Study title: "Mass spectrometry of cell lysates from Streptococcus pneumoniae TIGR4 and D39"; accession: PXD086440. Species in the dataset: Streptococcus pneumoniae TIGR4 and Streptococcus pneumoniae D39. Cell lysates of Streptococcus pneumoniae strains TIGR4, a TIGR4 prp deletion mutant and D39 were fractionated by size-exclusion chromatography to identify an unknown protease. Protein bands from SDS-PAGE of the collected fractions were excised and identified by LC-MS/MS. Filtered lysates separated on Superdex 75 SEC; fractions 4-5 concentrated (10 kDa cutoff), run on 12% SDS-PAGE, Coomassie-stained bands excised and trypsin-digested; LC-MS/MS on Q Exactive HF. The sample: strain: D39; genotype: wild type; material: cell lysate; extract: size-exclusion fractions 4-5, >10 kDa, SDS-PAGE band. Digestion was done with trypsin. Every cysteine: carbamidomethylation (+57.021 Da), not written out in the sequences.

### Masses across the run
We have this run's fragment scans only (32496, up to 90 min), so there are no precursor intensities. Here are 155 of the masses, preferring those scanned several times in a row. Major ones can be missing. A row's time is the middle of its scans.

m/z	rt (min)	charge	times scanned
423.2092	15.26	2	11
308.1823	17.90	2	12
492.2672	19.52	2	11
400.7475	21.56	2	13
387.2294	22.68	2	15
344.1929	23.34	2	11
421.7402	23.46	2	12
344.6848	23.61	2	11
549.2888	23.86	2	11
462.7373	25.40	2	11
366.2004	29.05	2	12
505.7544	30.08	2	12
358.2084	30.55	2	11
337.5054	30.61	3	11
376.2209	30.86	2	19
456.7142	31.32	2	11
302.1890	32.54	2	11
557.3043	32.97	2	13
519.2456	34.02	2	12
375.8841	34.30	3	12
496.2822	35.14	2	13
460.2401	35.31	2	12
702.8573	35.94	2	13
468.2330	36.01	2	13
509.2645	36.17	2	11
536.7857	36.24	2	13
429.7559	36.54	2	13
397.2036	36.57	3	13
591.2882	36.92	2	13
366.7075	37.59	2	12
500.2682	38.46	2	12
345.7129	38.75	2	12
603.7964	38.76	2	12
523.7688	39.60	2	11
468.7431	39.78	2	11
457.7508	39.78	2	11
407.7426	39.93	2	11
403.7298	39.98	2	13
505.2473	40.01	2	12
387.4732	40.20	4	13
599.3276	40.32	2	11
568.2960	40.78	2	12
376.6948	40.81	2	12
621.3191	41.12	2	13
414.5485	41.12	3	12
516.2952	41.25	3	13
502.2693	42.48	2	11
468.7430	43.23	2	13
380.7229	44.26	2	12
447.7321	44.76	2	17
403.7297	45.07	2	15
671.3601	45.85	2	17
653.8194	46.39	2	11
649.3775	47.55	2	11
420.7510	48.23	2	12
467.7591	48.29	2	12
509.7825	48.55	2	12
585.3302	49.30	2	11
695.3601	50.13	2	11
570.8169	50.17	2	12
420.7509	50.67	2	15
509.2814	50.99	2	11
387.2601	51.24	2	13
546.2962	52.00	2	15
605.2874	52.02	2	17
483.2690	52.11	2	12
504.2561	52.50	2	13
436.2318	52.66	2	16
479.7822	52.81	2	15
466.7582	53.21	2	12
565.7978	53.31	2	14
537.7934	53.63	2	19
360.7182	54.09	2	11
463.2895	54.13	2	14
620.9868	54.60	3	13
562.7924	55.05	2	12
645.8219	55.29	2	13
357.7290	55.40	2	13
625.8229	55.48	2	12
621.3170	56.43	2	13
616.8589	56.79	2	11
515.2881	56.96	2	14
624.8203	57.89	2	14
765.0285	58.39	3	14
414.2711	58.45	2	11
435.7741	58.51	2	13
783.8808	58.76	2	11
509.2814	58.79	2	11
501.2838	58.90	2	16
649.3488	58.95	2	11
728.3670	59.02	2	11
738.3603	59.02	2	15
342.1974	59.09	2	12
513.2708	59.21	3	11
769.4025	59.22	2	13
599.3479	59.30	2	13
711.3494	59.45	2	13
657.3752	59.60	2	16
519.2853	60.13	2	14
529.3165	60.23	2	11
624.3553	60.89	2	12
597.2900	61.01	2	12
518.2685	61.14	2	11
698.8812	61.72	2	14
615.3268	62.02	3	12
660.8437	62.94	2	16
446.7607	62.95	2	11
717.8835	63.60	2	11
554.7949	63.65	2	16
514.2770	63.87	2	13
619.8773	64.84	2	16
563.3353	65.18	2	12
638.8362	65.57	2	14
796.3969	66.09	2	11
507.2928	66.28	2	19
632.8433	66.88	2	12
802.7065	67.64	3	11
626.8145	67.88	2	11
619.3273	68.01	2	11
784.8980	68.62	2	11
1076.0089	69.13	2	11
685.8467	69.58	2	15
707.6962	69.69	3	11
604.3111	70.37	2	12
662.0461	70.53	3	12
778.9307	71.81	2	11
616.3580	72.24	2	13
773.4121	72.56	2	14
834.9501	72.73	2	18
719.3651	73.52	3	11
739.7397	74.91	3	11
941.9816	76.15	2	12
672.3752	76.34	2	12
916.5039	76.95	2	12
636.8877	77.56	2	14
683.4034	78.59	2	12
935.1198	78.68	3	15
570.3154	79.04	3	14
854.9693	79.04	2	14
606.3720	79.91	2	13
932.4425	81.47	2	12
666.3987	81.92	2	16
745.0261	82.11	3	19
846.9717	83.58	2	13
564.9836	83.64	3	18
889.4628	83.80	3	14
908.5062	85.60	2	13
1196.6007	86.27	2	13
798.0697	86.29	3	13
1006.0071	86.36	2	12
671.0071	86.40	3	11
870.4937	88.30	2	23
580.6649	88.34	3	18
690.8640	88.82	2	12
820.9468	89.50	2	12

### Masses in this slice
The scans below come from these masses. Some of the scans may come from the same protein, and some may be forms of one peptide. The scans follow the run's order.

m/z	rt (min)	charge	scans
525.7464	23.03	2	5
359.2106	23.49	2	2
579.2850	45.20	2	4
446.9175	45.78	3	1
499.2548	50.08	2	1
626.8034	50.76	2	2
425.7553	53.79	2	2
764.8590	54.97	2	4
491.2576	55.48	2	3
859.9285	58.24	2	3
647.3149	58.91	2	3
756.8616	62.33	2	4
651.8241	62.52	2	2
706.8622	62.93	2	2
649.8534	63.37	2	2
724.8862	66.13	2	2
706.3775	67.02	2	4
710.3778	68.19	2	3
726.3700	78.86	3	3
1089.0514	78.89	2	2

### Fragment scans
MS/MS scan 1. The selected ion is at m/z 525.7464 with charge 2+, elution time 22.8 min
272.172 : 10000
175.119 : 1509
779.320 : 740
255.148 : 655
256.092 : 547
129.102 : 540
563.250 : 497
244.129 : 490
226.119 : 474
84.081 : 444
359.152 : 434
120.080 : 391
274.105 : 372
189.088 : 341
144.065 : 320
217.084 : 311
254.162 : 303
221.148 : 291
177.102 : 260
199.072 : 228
Best match: DTGFDKDPR
How sure: 0.99
Not ruled out: nothing close
Source protein: Cps2T (cps2T, Q9ZII4)
Identified fragments:
- 84.081: K-NH3 immonium
- 120.080: F immonium
- 175.119: y1
- 189.088: a2
- 199.072: b2-H2O
- 217.084: b2
- 244.129: internal-DK
- 254.162: y2-H2O
- 255.148: y2-NH3
- 256.092: b3-H2O
- 272.172: y2
- 274.105: b3
- 779.320: b7

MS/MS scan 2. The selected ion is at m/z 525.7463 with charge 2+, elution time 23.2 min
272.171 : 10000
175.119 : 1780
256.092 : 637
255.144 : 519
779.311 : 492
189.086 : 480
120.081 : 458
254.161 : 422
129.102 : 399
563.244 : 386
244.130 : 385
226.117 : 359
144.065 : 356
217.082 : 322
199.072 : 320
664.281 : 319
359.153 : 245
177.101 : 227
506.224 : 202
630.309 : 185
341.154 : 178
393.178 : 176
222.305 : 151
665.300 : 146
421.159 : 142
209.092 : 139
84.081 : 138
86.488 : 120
Same precursor as scan 1 and at about the same time. The peaks in common include scan 1's b2, b7, y1 and y2.
Best match: DTGFDKDPR
How sure: 0.99
Not ruled out: nothing close
Source protein: Cps2T (cps2T, Q9ZII4)
Identified fragments:
- 84.081: K-NH3 immonium
- 120.081: F immonium
- 175.119: y1
- 189.086: a2
- 199.072: b2-H2O
- 217.082: b2
- 244.130: internal-DK
- 254.161: y2-H2O
- 255.144: y2-NH3
- 256.092: b3-H2O
- 272.171: y2
- 359.153: internal-DKD
- 506.224: internal-FDKD
- 630.309: y5
- 664.281: b6
- 779.311: b7

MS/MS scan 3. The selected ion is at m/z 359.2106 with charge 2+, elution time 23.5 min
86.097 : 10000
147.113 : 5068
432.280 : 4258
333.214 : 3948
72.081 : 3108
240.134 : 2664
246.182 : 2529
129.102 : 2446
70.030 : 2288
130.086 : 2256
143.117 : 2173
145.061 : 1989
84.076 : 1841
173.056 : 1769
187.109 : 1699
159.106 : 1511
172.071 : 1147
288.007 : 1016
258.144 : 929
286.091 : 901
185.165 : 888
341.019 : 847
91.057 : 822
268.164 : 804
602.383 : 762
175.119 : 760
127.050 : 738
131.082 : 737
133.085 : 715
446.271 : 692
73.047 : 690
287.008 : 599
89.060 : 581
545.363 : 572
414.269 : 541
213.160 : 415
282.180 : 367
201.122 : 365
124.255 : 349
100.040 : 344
Best match: not identified

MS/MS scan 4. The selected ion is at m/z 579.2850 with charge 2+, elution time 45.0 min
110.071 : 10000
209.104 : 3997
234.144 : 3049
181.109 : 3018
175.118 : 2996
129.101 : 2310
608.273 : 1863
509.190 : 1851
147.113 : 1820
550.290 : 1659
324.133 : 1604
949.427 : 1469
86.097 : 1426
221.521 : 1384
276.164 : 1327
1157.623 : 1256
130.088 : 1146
Best match: HADLLVCDSK
How sure: 0.99
Not ruled out: nothing close
Source protein: Cps2T (cps2T, Q9ZII4)
Identified fragments:
- 86.097: L/I immonium
- 110.071: H immonium
- 129.101: y1-H2O
- 130.088: y1-NH3
- 147.113: y1
- 181.109: a2
- 209.104: b2
- 234.144: y2
- 324.133: b3
- 608.273: y5

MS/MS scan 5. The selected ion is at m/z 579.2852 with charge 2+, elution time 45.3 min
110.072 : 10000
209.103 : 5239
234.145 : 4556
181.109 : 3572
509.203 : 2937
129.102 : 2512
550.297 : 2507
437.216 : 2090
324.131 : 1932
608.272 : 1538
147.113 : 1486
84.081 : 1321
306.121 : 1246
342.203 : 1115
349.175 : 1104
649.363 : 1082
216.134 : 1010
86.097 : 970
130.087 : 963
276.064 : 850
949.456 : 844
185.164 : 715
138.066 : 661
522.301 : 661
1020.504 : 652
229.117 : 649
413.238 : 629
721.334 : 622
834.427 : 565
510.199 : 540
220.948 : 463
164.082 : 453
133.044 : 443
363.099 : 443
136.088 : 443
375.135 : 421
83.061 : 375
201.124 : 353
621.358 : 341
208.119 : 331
The same precursor as scan 4 and at about the same time. Recurring here: scan 4's b2, b3, y1, y2 and y5.
Best match: HADLLVCDSK
How sure: 0.99
Not ruled out: nothing close
Source protein: Cps2T (cps2T, Q9ZII4)
Identified fragments:
- 84.081: K-NH3 immonium
- 86.097: L/I immonium
- 110.072: H immonium
- 129.102: y1-H2O
- 130.087: y1-NH3
- 133.044: C(cam) immonium
- 147.113: y1
- 181.109: a2
- 201.124: internal-DL-CO
- 209.103: b2
- 216.134: y2-H2O
- 229.117: internal-DL
- 234.145: y2
- 276.064: internal-CD
- 306.121: b3-H2O
- 324.131: b3
- 342.203: internal-DLL
- 349.175: y3
- 363.099: internal-CDS
- 375.135: internal-VCD
- 413.238: internal-ADLL
- 437.216: b4
- 509.203: y4
- 522.301: a5
- 550.297: b5
- 608.272: y5
- 649.363: b6
- 1020.504: y9

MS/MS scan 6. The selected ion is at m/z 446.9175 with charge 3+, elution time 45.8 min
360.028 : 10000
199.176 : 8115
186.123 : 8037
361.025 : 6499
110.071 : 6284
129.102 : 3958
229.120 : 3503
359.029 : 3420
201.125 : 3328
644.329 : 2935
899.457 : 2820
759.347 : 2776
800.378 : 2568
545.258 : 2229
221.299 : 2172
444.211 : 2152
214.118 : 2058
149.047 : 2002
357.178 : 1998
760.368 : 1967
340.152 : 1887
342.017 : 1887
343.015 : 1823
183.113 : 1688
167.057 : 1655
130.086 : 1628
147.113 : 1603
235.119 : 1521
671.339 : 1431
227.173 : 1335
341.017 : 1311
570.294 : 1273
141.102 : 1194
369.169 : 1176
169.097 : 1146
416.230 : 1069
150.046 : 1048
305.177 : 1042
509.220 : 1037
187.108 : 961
Best match: LINVVETHQTGK
How sure: 0.99
Not ruled out: nothing close
Source protein: UDP-N-acetylmuramoyl-L-alanyl-D-glutamate--L-lysine ligase (murE, Q04JL8)
Identified fragments:
- 110.071: H immonium
- 129.102: y1-H2O
- 130.086: y1-NH3
- 147.113: y1
- 186.123: y2-H2O
- 187.108: y2-NH3
- 199.176: a2
- 227.173: b2
- 305.177: y3
- 570.294: y5
- 671.339: y6
- 800.378: y7
- 899.457: y8

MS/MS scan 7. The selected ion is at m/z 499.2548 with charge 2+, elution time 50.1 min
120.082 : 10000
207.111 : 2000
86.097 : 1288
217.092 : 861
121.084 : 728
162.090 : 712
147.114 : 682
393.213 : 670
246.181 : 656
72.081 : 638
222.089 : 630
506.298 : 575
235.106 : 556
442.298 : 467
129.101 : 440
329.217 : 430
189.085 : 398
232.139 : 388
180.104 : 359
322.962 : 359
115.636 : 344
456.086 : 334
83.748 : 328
Best match: FSEQLM[+15.9949]VK
How sure: 0.99
Not ruled out: nothing close
Source protein: Cps2T (cps2T, Q9ZII4)
Identified fragments:
- 72.081: V immonium
- 86.097: L/I immonium
- 120.082: F immonium
- 121.084: F immonium 13C
- 129.101: y1-H2O
- 147.114: y1
- 207.111: a2
- 235.106: b2
- 246.181: y2
- 329.217: y3-CH4SO
- 393.213: y3
- 442.298: y4-CH4SO
- 506.298: y4

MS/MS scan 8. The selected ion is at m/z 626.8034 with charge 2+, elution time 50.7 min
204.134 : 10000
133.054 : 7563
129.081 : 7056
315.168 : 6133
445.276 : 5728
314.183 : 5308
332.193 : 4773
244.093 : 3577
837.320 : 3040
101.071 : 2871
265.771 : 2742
Best match: GADCYQIIQGK
How sure: 0.90
Not ruled out: nothing close
Source protein: UDP-N-acetylmuramoyl-L-alanyl-D-glutamate--L-lysine ligase (murE, Q04JL8)
Identified fragments:
- 101.071: a2
- 204.134: y2
- 244.093: b3
- 314.183: y3-H2O
- 315.168: y3-NH3
- 332.193: y3
- 445.276: y4

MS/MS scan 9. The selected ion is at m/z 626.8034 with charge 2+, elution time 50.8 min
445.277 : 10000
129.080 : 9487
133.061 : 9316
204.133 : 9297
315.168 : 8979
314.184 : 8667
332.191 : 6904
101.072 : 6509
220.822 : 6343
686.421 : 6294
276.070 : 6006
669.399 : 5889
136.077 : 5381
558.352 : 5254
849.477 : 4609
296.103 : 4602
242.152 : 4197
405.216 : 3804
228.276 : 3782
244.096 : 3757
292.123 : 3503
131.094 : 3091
Same precursor as scan 8 and at about the same time. Recurring here: that scan's b3, y2, y3 and y4.
Best match: GADCYQIIQGK
How sure: 0.99
Not ruled out: nothing close
Source protein: UDP-N-acetylmuramoyl-L-alanyl-D-glutamate--L-lysine ligase (murE, Q04JL8)
Identified fragments:
- 101.072: a2
- 136.077: Y immonium
- 204.133: y2
- 244.096: b3
- 315.168: y3-NH3
- 332.191: y3
- 445.277: y4
- 558.352: y5
- 669.399: y6-NH3
- 686.421: y6
- 849.477: y7

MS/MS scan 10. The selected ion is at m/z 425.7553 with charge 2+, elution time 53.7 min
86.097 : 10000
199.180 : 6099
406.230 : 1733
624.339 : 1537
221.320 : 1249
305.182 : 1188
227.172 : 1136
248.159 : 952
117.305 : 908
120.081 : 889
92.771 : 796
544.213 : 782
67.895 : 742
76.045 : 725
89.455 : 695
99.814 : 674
Best match: LLAFTGTK
How sure: 0.70
Not ruled out: ILAFTGTK [0.30]
I/L variants: identical fragment masses.
Source protein: UDP-N-acetylmuramoyl-L-alanyl-D-glutamate--L-lysine ligase (murE, Q04JL8)
Identified fragments, assuming the first:
- 86.097: L/I immonium
- 120.081: F immonium
- 199.180: a2
- 227.172: b2
- 248.159: y2
- 305.182: y3
- 406.230: y4
- 624.339: y6

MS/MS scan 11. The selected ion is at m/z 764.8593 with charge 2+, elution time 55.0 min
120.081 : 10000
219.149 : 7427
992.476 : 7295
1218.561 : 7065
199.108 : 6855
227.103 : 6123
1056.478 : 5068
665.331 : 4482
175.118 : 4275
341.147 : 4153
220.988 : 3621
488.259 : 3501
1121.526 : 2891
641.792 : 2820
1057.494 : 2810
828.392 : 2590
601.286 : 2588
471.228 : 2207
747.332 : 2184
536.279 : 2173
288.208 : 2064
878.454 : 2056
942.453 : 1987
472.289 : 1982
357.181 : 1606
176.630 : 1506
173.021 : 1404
Best match: FVPENNYETM[+15.9949]IR
How sure: 0.99
Not ruled out: nothing close
Source protein: Cps2T (cps2T, Q9ZII4)
Identified fragments:
- 120.081: F immonium
- 175.118: y1
- 199.108: internal-PE-CO
- 219.149: a2
- 227.103: internal-PE
- 288.208: y2
- 341.147: internal-PEN
- 472.289: y4-CH4SO
- 536.279: y4
- 641.792: y10 2+
- 665.331: y5
- 828.392: y6
- 942.453: y7
- 992.476: y8-CH4SO
- 1056.478: y8
- 1121.526: y9-CH4SO

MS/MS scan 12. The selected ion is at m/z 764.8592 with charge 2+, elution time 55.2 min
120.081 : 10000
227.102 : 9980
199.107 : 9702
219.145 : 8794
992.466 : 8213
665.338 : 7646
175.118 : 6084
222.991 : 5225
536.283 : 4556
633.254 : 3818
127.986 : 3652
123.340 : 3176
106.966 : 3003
The same precursor as scan 11 and at about the same time. The peaks in common include scan 11's y1, y4 and y5.
Best match: FVPENNYETM[+15.9949]IR
How sure: 0.90
Not ruled out: nothing close
Source protein: Cps2T (cps2T, Q9ZII4)
Identified fragments:
- 120.081: F immonium
- 175.118: y1
- 199.107: internal-PE-CO
- 219.145: a2
- 227.102: internal-PE
- 536.283: y4
- 665.338: y5

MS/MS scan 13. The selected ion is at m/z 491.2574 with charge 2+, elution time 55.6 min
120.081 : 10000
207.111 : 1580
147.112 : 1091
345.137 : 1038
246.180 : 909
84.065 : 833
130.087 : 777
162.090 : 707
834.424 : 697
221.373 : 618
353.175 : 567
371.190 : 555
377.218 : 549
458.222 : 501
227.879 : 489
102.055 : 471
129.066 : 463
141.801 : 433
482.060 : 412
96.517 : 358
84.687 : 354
Against scan 7, this peptide measures about 15.99 Da lighter. Recurring here: that scan's y1 and y2. Shifted by that mass: scan 7's y3 to 377.218.
Best match: FSEQLMVK
How sure: 0.95
Not ruled out: nothing close
Source protein: Cps2T (cps2T, Q9ZII4)
Identified fragments:
- 102.055: E immonium
- 120.081: F immonium
- 130.087: y1-NH3
- 147.112: y1
- 207.111: a2
- 246.180: y2
- 371.190: internal-EQL
- 377.218: y3
- 458.222: internal-SEQL
- 834.424: y7

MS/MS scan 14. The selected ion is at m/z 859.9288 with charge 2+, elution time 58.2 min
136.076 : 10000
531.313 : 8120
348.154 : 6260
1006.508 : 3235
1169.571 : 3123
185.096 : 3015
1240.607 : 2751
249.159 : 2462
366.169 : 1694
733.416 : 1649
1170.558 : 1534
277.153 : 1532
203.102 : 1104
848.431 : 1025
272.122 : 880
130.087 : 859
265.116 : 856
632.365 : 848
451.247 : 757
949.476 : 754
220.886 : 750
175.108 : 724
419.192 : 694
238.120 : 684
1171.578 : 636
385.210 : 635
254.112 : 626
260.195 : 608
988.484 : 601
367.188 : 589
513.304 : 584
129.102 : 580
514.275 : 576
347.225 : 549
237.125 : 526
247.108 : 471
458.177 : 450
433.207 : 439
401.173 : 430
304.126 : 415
Best match: TTYIAYGTDTTPSSLK
How sure: 0.99
Not ruled out: nothing close
Source protein: Cps2T (cps2T, Q9ZII4)
Identified fragments:
- 129.102: y1-H2O
- 130.087: y1-NH3
- 136.076: Y immonium
- 175.108: a2
- 203.102: b2
- 237.125: internal-TY-CO
- 247.108: internal-TY-H2O
- 249.159: internal-YI-CO
- 254.112: internal-PSS-H2O
- 260.195: y2
- 265.116: internal-TY
- 272.122: internal-PSS
- 277.153: internal-YI
- 347.225: y3
- 348.154: b3-H2O
- 366.169: b3
- 385.210: internal-PSSL
- 513.304: y5-H2O
- 531.313: y5
- 632.365: y6
- 733.416: y7
- 848.431: y8
- 949.476: y9
- 988.484: y10-H2O
- 1006.508: y10
- 1169.571: y11
- 1240.607: y12

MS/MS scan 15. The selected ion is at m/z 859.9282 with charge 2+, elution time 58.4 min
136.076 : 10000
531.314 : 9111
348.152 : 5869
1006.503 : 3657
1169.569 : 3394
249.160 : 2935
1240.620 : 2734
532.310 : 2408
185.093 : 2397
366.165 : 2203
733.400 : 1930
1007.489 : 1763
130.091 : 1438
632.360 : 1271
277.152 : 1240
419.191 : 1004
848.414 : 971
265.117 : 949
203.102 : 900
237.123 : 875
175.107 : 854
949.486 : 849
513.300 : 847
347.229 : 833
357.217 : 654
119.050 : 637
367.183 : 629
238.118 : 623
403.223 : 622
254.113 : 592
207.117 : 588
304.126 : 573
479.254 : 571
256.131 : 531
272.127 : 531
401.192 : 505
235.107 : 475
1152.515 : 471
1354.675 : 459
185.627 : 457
Same precursor as scan 14 and at about the same time. Shared peaks include scan 14's y3, y5, y6, y7, y9, y10, y11 and y12.
Best match: TTYIAYGTDTTPSSLK
How sure: 0.99
Not ruled out: nothing close
Source protein: Cps2T (cps2T, Q9ZII4)
Identified fragments:
- 136.076: Y immonium
- 175.107: a2
- 185.093: b2-H2O
- 203.102: b2
- 235.107: internal-AY
- 237.123: internal-TY-CO
- 249.160: internal-YI-CO
- 254.113: internal-PSS-H2O
- 265.117: internal-TY
- 272.127: internal-PSS
- 277.152: internal-YI
- 347.229: y3
- 348.152: b3-H2O
- 366.165: b3
- 479.254: b4
- 513.300: y5-H2O
- 531.314: y5
- 632.360: y6
- 733.400: y7
- 949.486: y9
- 1006.503: y10
- 1169.569: y11
- 1240.620: y12

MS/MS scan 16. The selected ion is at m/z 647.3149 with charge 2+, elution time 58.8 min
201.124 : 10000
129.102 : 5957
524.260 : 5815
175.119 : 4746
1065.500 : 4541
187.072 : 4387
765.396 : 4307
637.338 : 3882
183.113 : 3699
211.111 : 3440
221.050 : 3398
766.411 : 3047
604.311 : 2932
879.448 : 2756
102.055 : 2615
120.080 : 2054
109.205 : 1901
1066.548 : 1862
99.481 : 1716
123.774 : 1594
Best match: EVGENGAIYWR
How sure: 0.99
Not ruled out: nothing close
Source protein: Cps2T (cps2T, Q9ZII4)
Identified fragments:
- 102.055: a1
- 175.119: y1
- 187.072: internal-GE
- 201.124: a2
- 211.111: b2-H2O
- 524.260: y3
- 637.338: y4
- 765.396: y6
- 879.448: y7
- 1065.500: y9

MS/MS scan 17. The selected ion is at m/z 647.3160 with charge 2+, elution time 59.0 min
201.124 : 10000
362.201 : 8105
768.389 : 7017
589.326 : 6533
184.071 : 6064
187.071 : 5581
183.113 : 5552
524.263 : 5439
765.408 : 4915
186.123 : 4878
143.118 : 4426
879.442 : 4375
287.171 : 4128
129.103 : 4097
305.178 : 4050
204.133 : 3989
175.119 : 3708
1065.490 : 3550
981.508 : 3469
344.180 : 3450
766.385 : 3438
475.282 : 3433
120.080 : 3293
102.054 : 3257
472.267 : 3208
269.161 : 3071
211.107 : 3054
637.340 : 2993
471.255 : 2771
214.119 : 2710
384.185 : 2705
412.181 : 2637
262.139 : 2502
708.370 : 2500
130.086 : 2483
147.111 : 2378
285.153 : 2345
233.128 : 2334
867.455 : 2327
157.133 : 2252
The same precursor as scan 16 and at about the same time. The peaks in common include scan 16's y1, y3, y4, y6, y7 and y9.
Best match: EVGENGAIYWR
How sure: 0.99
Not ruled out: nothing close
Source protein: Cps2T (cps2T, Q9ZII4)
Identified fragments:
- 102.054: a1
- 175.119: y1
- 201.124: a2
- 211.107: b2-H2O
- 524.263: y3
- 637.340: y4
- 708.370: y5
- 765.408: y6
- 879.442: y7
- 1065.490: y9

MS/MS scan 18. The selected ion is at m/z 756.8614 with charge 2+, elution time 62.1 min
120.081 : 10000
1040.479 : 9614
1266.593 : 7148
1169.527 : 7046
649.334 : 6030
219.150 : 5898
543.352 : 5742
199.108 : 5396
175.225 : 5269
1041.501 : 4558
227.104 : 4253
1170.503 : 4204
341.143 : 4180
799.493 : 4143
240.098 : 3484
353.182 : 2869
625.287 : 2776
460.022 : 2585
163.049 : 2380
Best match: FVPENNYETMIR
How sure: 0.90
Not ruled out: nothing close
Source protein: Cps2T (cps2T, Q9ZII4)
Identified fragments:
- 120.081: F immonium
- 199.108: internal-PE-CO
- 219.150: a2
- 227.104: internal-PE
- 341.143: internal-PEN
- 625.287: y10-NH3 2+
- 649.334: y5
- 1040.479: y8
- 1169.527: y9
- 1266.593: y10

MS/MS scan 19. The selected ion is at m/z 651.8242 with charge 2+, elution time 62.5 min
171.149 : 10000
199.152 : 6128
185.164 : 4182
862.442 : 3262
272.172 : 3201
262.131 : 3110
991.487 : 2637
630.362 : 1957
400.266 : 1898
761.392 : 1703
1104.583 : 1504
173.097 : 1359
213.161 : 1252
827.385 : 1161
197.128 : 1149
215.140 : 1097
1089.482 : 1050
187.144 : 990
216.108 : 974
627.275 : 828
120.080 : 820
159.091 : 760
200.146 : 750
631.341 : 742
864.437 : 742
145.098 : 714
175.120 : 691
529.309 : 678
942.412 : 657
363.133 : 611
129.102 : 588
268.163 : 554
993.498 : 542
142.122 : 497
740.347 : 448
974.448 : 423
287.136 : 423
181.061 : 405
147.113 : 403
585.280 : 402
Best match: VIFDSISYDSR picked at isotope +1
How sure: 0.95
Not ruled out: nothing close
Source protein: UDP-N-acetylmuramoyl-L-alanyl-D-glutamate--L-lysine ligase (murE, Q04JL8)
Identified fragments:
- 120.080: F immonium
- 175.120: y1
- 185.164: a2
- 213.161: b2
- 627.275: y5
- 740.347: y6
- 827.385: y7
- 942.412: y8
- 1089.482: y9

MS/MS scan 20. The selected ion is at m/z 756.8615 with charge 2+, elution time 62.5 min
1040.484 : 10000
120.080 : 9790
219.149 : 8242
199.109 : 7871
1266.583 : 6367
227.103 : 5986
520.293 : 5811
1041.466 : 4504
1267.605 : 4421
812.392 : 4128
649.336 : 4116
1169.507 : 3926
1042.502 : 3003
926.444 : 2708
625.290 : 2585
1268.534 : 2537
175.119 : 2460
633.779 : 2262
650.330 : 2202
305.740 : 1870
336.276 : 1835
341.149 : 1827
The same precursor as scan 18 and at about the same time. Shared peaks include scan 18's y5, y8 and y10.
Best match: FVPENNYETMIR
How sure: 0.99
Not ruled out: nothing close
Source protein: Cps2T (cps2T, Q9ZII4)
Identified fragments:
- 120.080: F immonium
- 175.119: y1
- 199.109: internal-PE-CO
- 219.149: a2
- 227.103: internal-PE
- 341.149: internal-PEN
- 520.293: y4
- 625.290: y10-NH3 2+
- 649.336: y5
- 812.392: y6
- 926.444: y7
- 1040.484: y8
- 1266.583: y10

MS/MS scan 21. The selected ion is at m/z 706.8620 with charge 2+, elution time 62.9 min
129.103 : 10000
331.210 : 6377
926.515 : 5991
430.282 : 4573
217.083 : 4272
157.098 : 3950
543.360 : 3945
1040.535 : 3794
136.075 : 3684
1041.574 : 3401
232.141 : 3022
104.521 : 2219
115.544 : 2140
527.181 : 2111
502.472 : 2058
Best match: GVSENGYYLVVGR
How sure: 0.99
Not ruled out: nothing close
Source protein: Cps2T (cps2T, Q9ZII4)
Identified fragments:
- 129.103: a2
- 136.075: Y immonium
- 157.098: b2
- 217.083: internal-SE
- 232.141: y2
- 331.210: y3
- 430.282: y4
- 543.360: y5
- 926.515: y8
- 1040.535: y9

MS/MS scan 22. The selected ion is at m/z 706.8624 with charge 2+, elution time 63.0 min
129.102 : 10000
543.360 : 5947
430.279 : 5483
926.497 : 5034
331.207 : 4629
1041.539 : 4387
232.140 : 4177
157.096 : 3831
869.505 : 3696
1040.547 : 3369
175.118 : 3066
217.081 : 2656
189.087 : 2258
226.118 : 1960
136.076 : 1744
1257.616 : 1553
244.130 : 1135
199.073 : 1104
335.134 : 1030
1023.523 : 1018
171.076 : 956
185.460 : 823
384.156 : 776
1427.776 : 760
Same precursor as scan 21 and at about the same time. Recurring here: that scan's b2, y2, y3, y4, y5, y8 and y9.
Best match: GVSENGYYLVVGR
How sure: 0.99
Not ruled out: nothing close
Source protein: Cps2T (cps2T, Q9ZII4)
Identified fragments:
- 129.102: a2
- 136.076: Y immonium
- 157.096: b2
- 175.118: y1
- 189.087: internal-SE-CO
- 217.081: internal-SE
- 226.118: b3-H2O
- 232.140: y2
- 244.130: b3
- 331.207: y3
- 335.134: internal-NGY
- 384.156: internal-GYY
- 430.279: y4
- 543.360: y5
- 926.497: y8
- 1023.523: y9-NH3
- 1040.547: y9

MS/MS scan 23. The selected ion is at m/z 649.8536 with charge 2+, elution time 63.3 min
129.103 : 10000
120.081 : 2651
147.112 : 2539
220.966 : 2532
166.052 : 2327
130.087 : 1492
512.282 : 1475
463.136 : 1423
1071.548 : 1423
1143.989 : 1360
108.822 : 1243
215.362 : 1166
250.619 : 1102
Best match: KVTEDTLFFAK
How sure: 0.90
Not ruled out: nothing close
Source protein: UDP-N-acetylmuramoyl-L-alanyl-D-glutamate--L-lysine ligase (murE, Q04JL8)
Identified fragments:
- 120.081: F immonium
- 129.103: y1-H2O
- 130.087: y1-NH3
- 147.112: y1
- 512.282: y4
- 1071.548: y9

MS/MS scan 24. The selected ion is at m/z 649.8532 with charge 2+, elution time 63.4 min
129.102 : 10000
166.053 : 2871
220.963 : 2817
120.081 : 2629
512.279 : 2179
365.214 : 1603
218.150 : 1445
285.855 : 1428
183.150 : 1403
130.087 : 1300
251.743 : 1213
Best match: KVTEDTLFFAK
How sure: 0.90
Not ruled out: nothing close
Source protein: UDP-N-acetylmuramoyl-L-alanyl-D-glutamate--L-lysine ligase (murE, Q04JL8)
Identified fragments:
- 120.081: F immonium
- 129.102: y1-H2O
- 130.087: y1-NH3
- 218.150: y2
- 365.214: y3
- 512.279: y4

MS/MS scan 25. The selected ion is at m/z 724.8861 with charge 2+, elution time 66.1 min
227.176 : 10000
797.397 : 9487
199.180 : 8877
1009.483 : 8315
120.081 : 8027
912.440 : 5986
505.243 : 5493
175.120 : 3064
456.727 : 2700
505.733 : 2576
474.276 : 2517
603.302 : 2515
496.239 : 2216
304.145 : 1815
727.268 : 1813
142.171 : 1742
Best match: LLVNPDGHEWLR
How sure: 0.99
Not ruled out: nothing close
Source protein: Cps2T (cps2T, Q9ZII4)
Identified fragments:
- 175.120: y1
- 199.180: a2
- 227.176: b2
- 456.727: y7 2+
- 474.276: y3
- 496.239: y8-H2O 2+
- 505.243: y8 2+
- 797.397: y6
- 912.440: y7
- 1009.483: y8

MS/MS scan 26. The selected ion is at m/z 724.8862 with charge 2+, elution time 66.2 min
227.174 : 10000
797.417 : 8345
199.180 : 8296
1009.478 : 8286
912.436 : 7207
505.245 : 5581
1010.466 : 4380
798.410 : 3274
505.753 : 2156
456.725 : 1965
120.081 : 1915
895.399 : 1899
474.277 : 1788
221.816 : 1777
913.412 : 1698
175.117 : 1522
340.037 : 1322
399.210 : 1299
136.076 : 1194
The same precursor as scan 25 and at about the same time. Recurring here: that scan's b2, y1, y3, y7, y7 2+, y8 and y8 2+.
Best match: LLVNPDGHEWLR
How sure: 0.99
Not ruled out: nothing close
Source protein: Cps2T (cps2T, Q9ZII4)
Identified fragments:
- 175.117: y1
- 199.180: a2
- 227.174: b2
- 399.210: y6 2+
- 456.725: y7 2+
- 474.277: y3
- 505.245: y8 2+
- 797.417: y6
- 895.399: y7-NH3
- 912.436: y7
- 1009.478: y8

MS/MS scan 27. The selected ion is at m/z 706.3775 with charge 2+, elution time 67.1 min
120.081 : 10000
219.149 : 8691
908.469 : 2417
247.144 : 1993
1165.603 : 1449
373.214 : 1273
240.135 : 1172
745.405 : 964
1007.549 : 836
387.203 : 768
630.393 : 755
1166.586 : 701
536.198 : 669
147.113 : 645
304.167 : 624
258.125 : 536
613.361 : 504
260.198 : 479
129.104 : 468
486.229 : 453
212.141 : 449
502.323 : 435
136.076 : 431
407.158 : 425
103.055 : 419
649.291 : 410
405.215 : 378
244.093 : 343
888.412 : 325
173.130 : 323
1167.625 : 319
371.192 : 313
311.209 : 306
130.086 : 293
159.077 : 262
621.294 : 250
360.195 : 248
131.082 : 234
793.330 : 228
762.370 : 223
Best match: FVGTVYDQELLK
How sure: 0.99
Not ruled out: nothing close
Source protein: Cps2T (cps2T, Q9ZII4)
Identified fragments:
- 120.081: F immonium
- 129.104: y1-H2O
- 130.086: y1-NH3
- 131.082: internal-GT-CO
- 136.076: Y immonium
- 147.113: y1
- 159.077: internal-GT
- 219.149: a2
- 244.093: internal-DQ
- 247.144: b2
- 260.198: y2
- 304.167: b3
- 371.192: internal-QEL
- 373.214: y6 2+
- 387.203: b4-H2O
- 405.215: b4
- 407.158: internal-YDQ
- 502.323: y4
- 536.198: internal-YDQE
- 613.361: y5-NH3
- 630.393: y5
- 745.405: y6
- 908.469: y7
- 1007.549: y8
- 1165.603: y10

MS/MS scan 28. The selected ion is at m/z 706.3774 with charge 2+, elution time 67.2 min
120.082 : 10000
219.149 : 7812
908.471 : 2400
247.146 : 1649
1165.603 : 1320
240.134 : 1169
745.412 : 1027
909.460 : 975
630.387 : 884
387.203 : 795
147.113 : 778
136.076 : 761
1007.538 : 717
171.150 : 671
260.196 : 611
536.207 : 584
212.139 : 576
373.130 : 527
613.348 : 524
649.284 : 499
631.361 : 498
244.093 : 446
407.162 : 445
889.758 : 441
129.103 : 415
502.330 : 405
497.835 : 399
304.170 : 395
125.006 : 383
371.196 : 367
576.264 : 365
Same precursor as scan 27 and at about the same time. The peaks in common include that scan's y1, y2, y4, y5, y6, y7, y8 and y10.
Best match: FVGTVYDQELLK
How sure: 0.99
Not ruled out: nothing close
Source protein: Cps2T (cps2T, Q9ZII4)
Identified fragments:
- 120.082: F immonium
- 129.103: y1-H2O
- 136.076: Y immonium
- 147.113: y1
- 219.149: a2
- 244.093: internal-DQ
- 247.146: b2
- 260.196: y2
- 304.170: b3
- 371.196: internal-QEL
- 387.203: b4-H2O
- 502.330: y4
- 613.348: y5-NH3
- 630.387: y5
- 745.412: y6
- 908.471: y7
- 1007.538: y8
- 1165.603: y10

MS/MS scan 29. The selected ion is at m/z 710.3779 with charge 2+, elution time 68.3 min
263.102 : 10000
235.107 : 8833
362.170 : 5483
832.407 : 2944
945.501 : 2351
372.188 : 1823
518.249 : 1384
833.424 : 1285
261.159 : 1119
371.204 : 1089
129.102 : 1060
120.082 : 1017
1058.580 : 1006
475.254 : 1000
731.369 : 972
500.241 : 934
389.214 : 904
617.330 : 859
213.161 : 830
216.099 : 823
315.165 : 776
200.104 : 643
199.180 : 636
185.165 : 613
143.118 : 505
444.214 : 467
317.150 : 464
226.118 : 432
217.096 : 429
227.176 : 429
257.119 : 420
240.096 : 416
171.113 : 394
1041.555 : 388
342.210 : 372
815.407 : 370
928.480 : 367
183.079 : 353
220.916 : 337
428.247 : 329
Best match: DFVLITNVEQNK
How sure: 0.99
Not ruled out: nothing close
Source protein: Cps2T (cps2T, Q9ZII4)
Identified fragments:
- 120.082: F immonium
- 129.102: y1-H2O
- 185.165: internal-VL-CO
- 199.180: internal-LI-CO
- 213.161: internal-VL
- 216.099: internal-TN
- 227.176: internal-LI
- 235.107: a2
- 261.159: y2
- 263.102: b2
- 315.165: internal-TNV
- 362.170: b3
- 371.204: y3-H2O
- 372.188: y3-NH3
- 389.214: y3
- 428.247: internal-ITNV
- 475.254: b4
- 500.241: y4-H2O
- 518.249: y4
- 617.330: y5
- 731.369: y6
- 832.407: y7
- 928.480: y8-NH3
- 945.501: y8
- 1041.555: y9-NH3
- 1058.580: y9

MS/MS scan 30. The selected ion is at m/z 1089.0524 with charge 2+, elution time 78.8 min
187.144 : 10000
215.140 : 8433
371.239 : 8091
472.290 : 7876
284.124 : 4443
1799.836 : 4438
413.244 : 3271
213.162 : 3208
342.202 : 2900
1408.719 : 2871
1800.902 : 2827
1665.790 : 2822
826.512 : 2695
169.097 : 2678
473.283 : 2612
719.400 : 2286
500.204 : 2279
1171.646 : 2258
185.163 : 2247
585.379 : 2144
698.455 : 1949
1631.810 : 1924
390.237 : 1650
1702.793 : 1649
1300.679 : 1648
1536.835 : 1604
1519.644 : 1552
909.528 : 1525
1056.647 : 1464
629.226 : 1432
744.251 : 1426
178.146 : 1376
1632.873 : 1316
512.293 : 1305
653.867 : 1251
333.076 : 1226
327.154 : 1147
Best match: VIEAVEQFDENAISELDKK
How sure: 0.90
Not ruled out: nothing close
Source protein: Cps2T (cps2T, Q9ZII4)
Identified fragments:
- 185.163: a2
- 213.162: b2
- 342.202: b3
- 390.237: y3
- 413.244: b4
- 719.400: y6
- 1408.719: y12
- 1665.790: y14

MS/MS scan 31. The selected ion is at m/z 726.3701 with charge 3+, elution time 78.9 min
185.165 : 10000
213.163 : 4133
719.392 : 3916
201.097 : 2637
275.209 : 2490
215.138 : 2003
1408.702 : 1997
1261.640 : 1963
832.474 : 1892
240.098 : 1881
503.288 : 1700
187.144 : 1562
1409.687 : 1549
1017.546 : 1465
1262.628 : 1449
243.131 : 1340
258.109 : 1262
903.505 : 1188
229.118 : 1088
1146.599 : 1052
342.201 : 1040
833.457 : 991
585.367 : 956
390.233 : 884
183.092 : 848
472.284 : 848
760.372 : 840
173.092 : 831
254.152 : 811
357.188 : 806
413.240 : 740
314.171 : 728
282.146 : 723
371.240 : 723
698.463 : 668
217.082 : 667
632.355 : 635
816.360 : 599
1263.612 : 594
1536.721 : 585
Same neutral mass as scan 30, in a different charge state and at about the same time. Shared peaks include that scan's b2, b3, b4, y3, y6 and y12.
Best match: VIEAVEQFDENAISELDKK
How sure: 0.99
Not ruled out: nothing close
Source protein: Cps2T (cps2T, Q9ZII4)
Identified fragments:
- 185.165: a2
- 213.163: b2
- 217.082: internal-SE
- 229.118: internal-VE
- 240.098: internal-EQ-H2O
- 258.109: internal-EQ
- 275.209: y2
- 314.171: internal-IEA
- 342.201: b3
- 390.233: y3
- 413.240: b4
- 632.355: y5
- 719.392: y6
- 760.372: y13-NH3 2+
- 832.474: y7
- 903.505: y8
- 1017.546: y9
- 1146.599: y10
- 1261.640: y11
- 1408.702: y12

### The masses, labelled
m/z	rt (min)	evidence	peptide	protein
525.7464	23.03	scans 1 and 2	DTGFDKDPR	cps2T
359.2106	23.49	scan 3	unlabelled	-
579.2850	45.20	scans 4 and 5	HADLLVCDSK	cps2T
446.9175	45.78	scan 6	LINVVETHQTGK	murE
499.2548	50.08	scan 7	FSEQLM[+15.9949]VK	cps2T
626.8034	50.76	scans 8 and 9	GADCYQIIQGK	murE
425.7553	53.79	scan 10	LLAFTGTK (I or L uncertain)	murE
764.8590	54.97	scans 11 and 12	FVPENNYETM[+15.9949]IR	cps2T
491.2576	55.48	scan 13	FSEQLMVK	cps2T
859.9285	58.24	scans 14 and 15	TTYIAYGTDTTPSSLK	cps2T
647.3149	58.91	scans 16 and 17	EVGENGAIYWR	cps2T
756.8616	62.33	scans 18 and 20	FVPENNYETMIR	cps2T
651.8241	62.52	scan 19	VIFDSISYDSR picked at isotope +1	murE
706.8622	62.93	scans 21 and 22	GVSENGYYLVVGR	cps2T
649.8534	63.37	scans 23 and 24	KVTEDTLFFAK	murE
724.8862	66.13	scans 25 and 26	LLVNPDGHEWLR	cps2T
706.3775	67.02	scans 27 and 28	FVGTVYDQELLK	cps2T
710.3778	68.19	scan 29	DFVLITNVEQNK	cps2T
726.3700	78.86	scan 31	VIEAVEQFDENAISELDKK	cps2T
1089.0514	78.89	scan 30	VIEAVEQFDENAISELDKK	cps2T

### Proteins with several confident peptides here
- Scans 1, 2, 4, 5, 7, 11, 12, 13, 14, 15, 16, 17, 18, 20, 21, 22, 25, 26, 27, 28, 29, 30 and 31: 11 peptides of Cps2T (cps2T, Q9ZII4). These scans cover residues 127-138, 151-168, 185-200, 214-238, 248-259, 267-275, 278-289, 331-341 and 348-366 of its 394 residues.
- Scans 6, 8, 9, 10, 19, 23 and 24: 5 peptides of UDP-N-acetylmuramoyl-L-alanyl-D-glutamate--L-lysine ligase (murE, Q04JL8). These scans cover residues 33-54, 113-120, 357-368 and 456-466 of its 481 residues.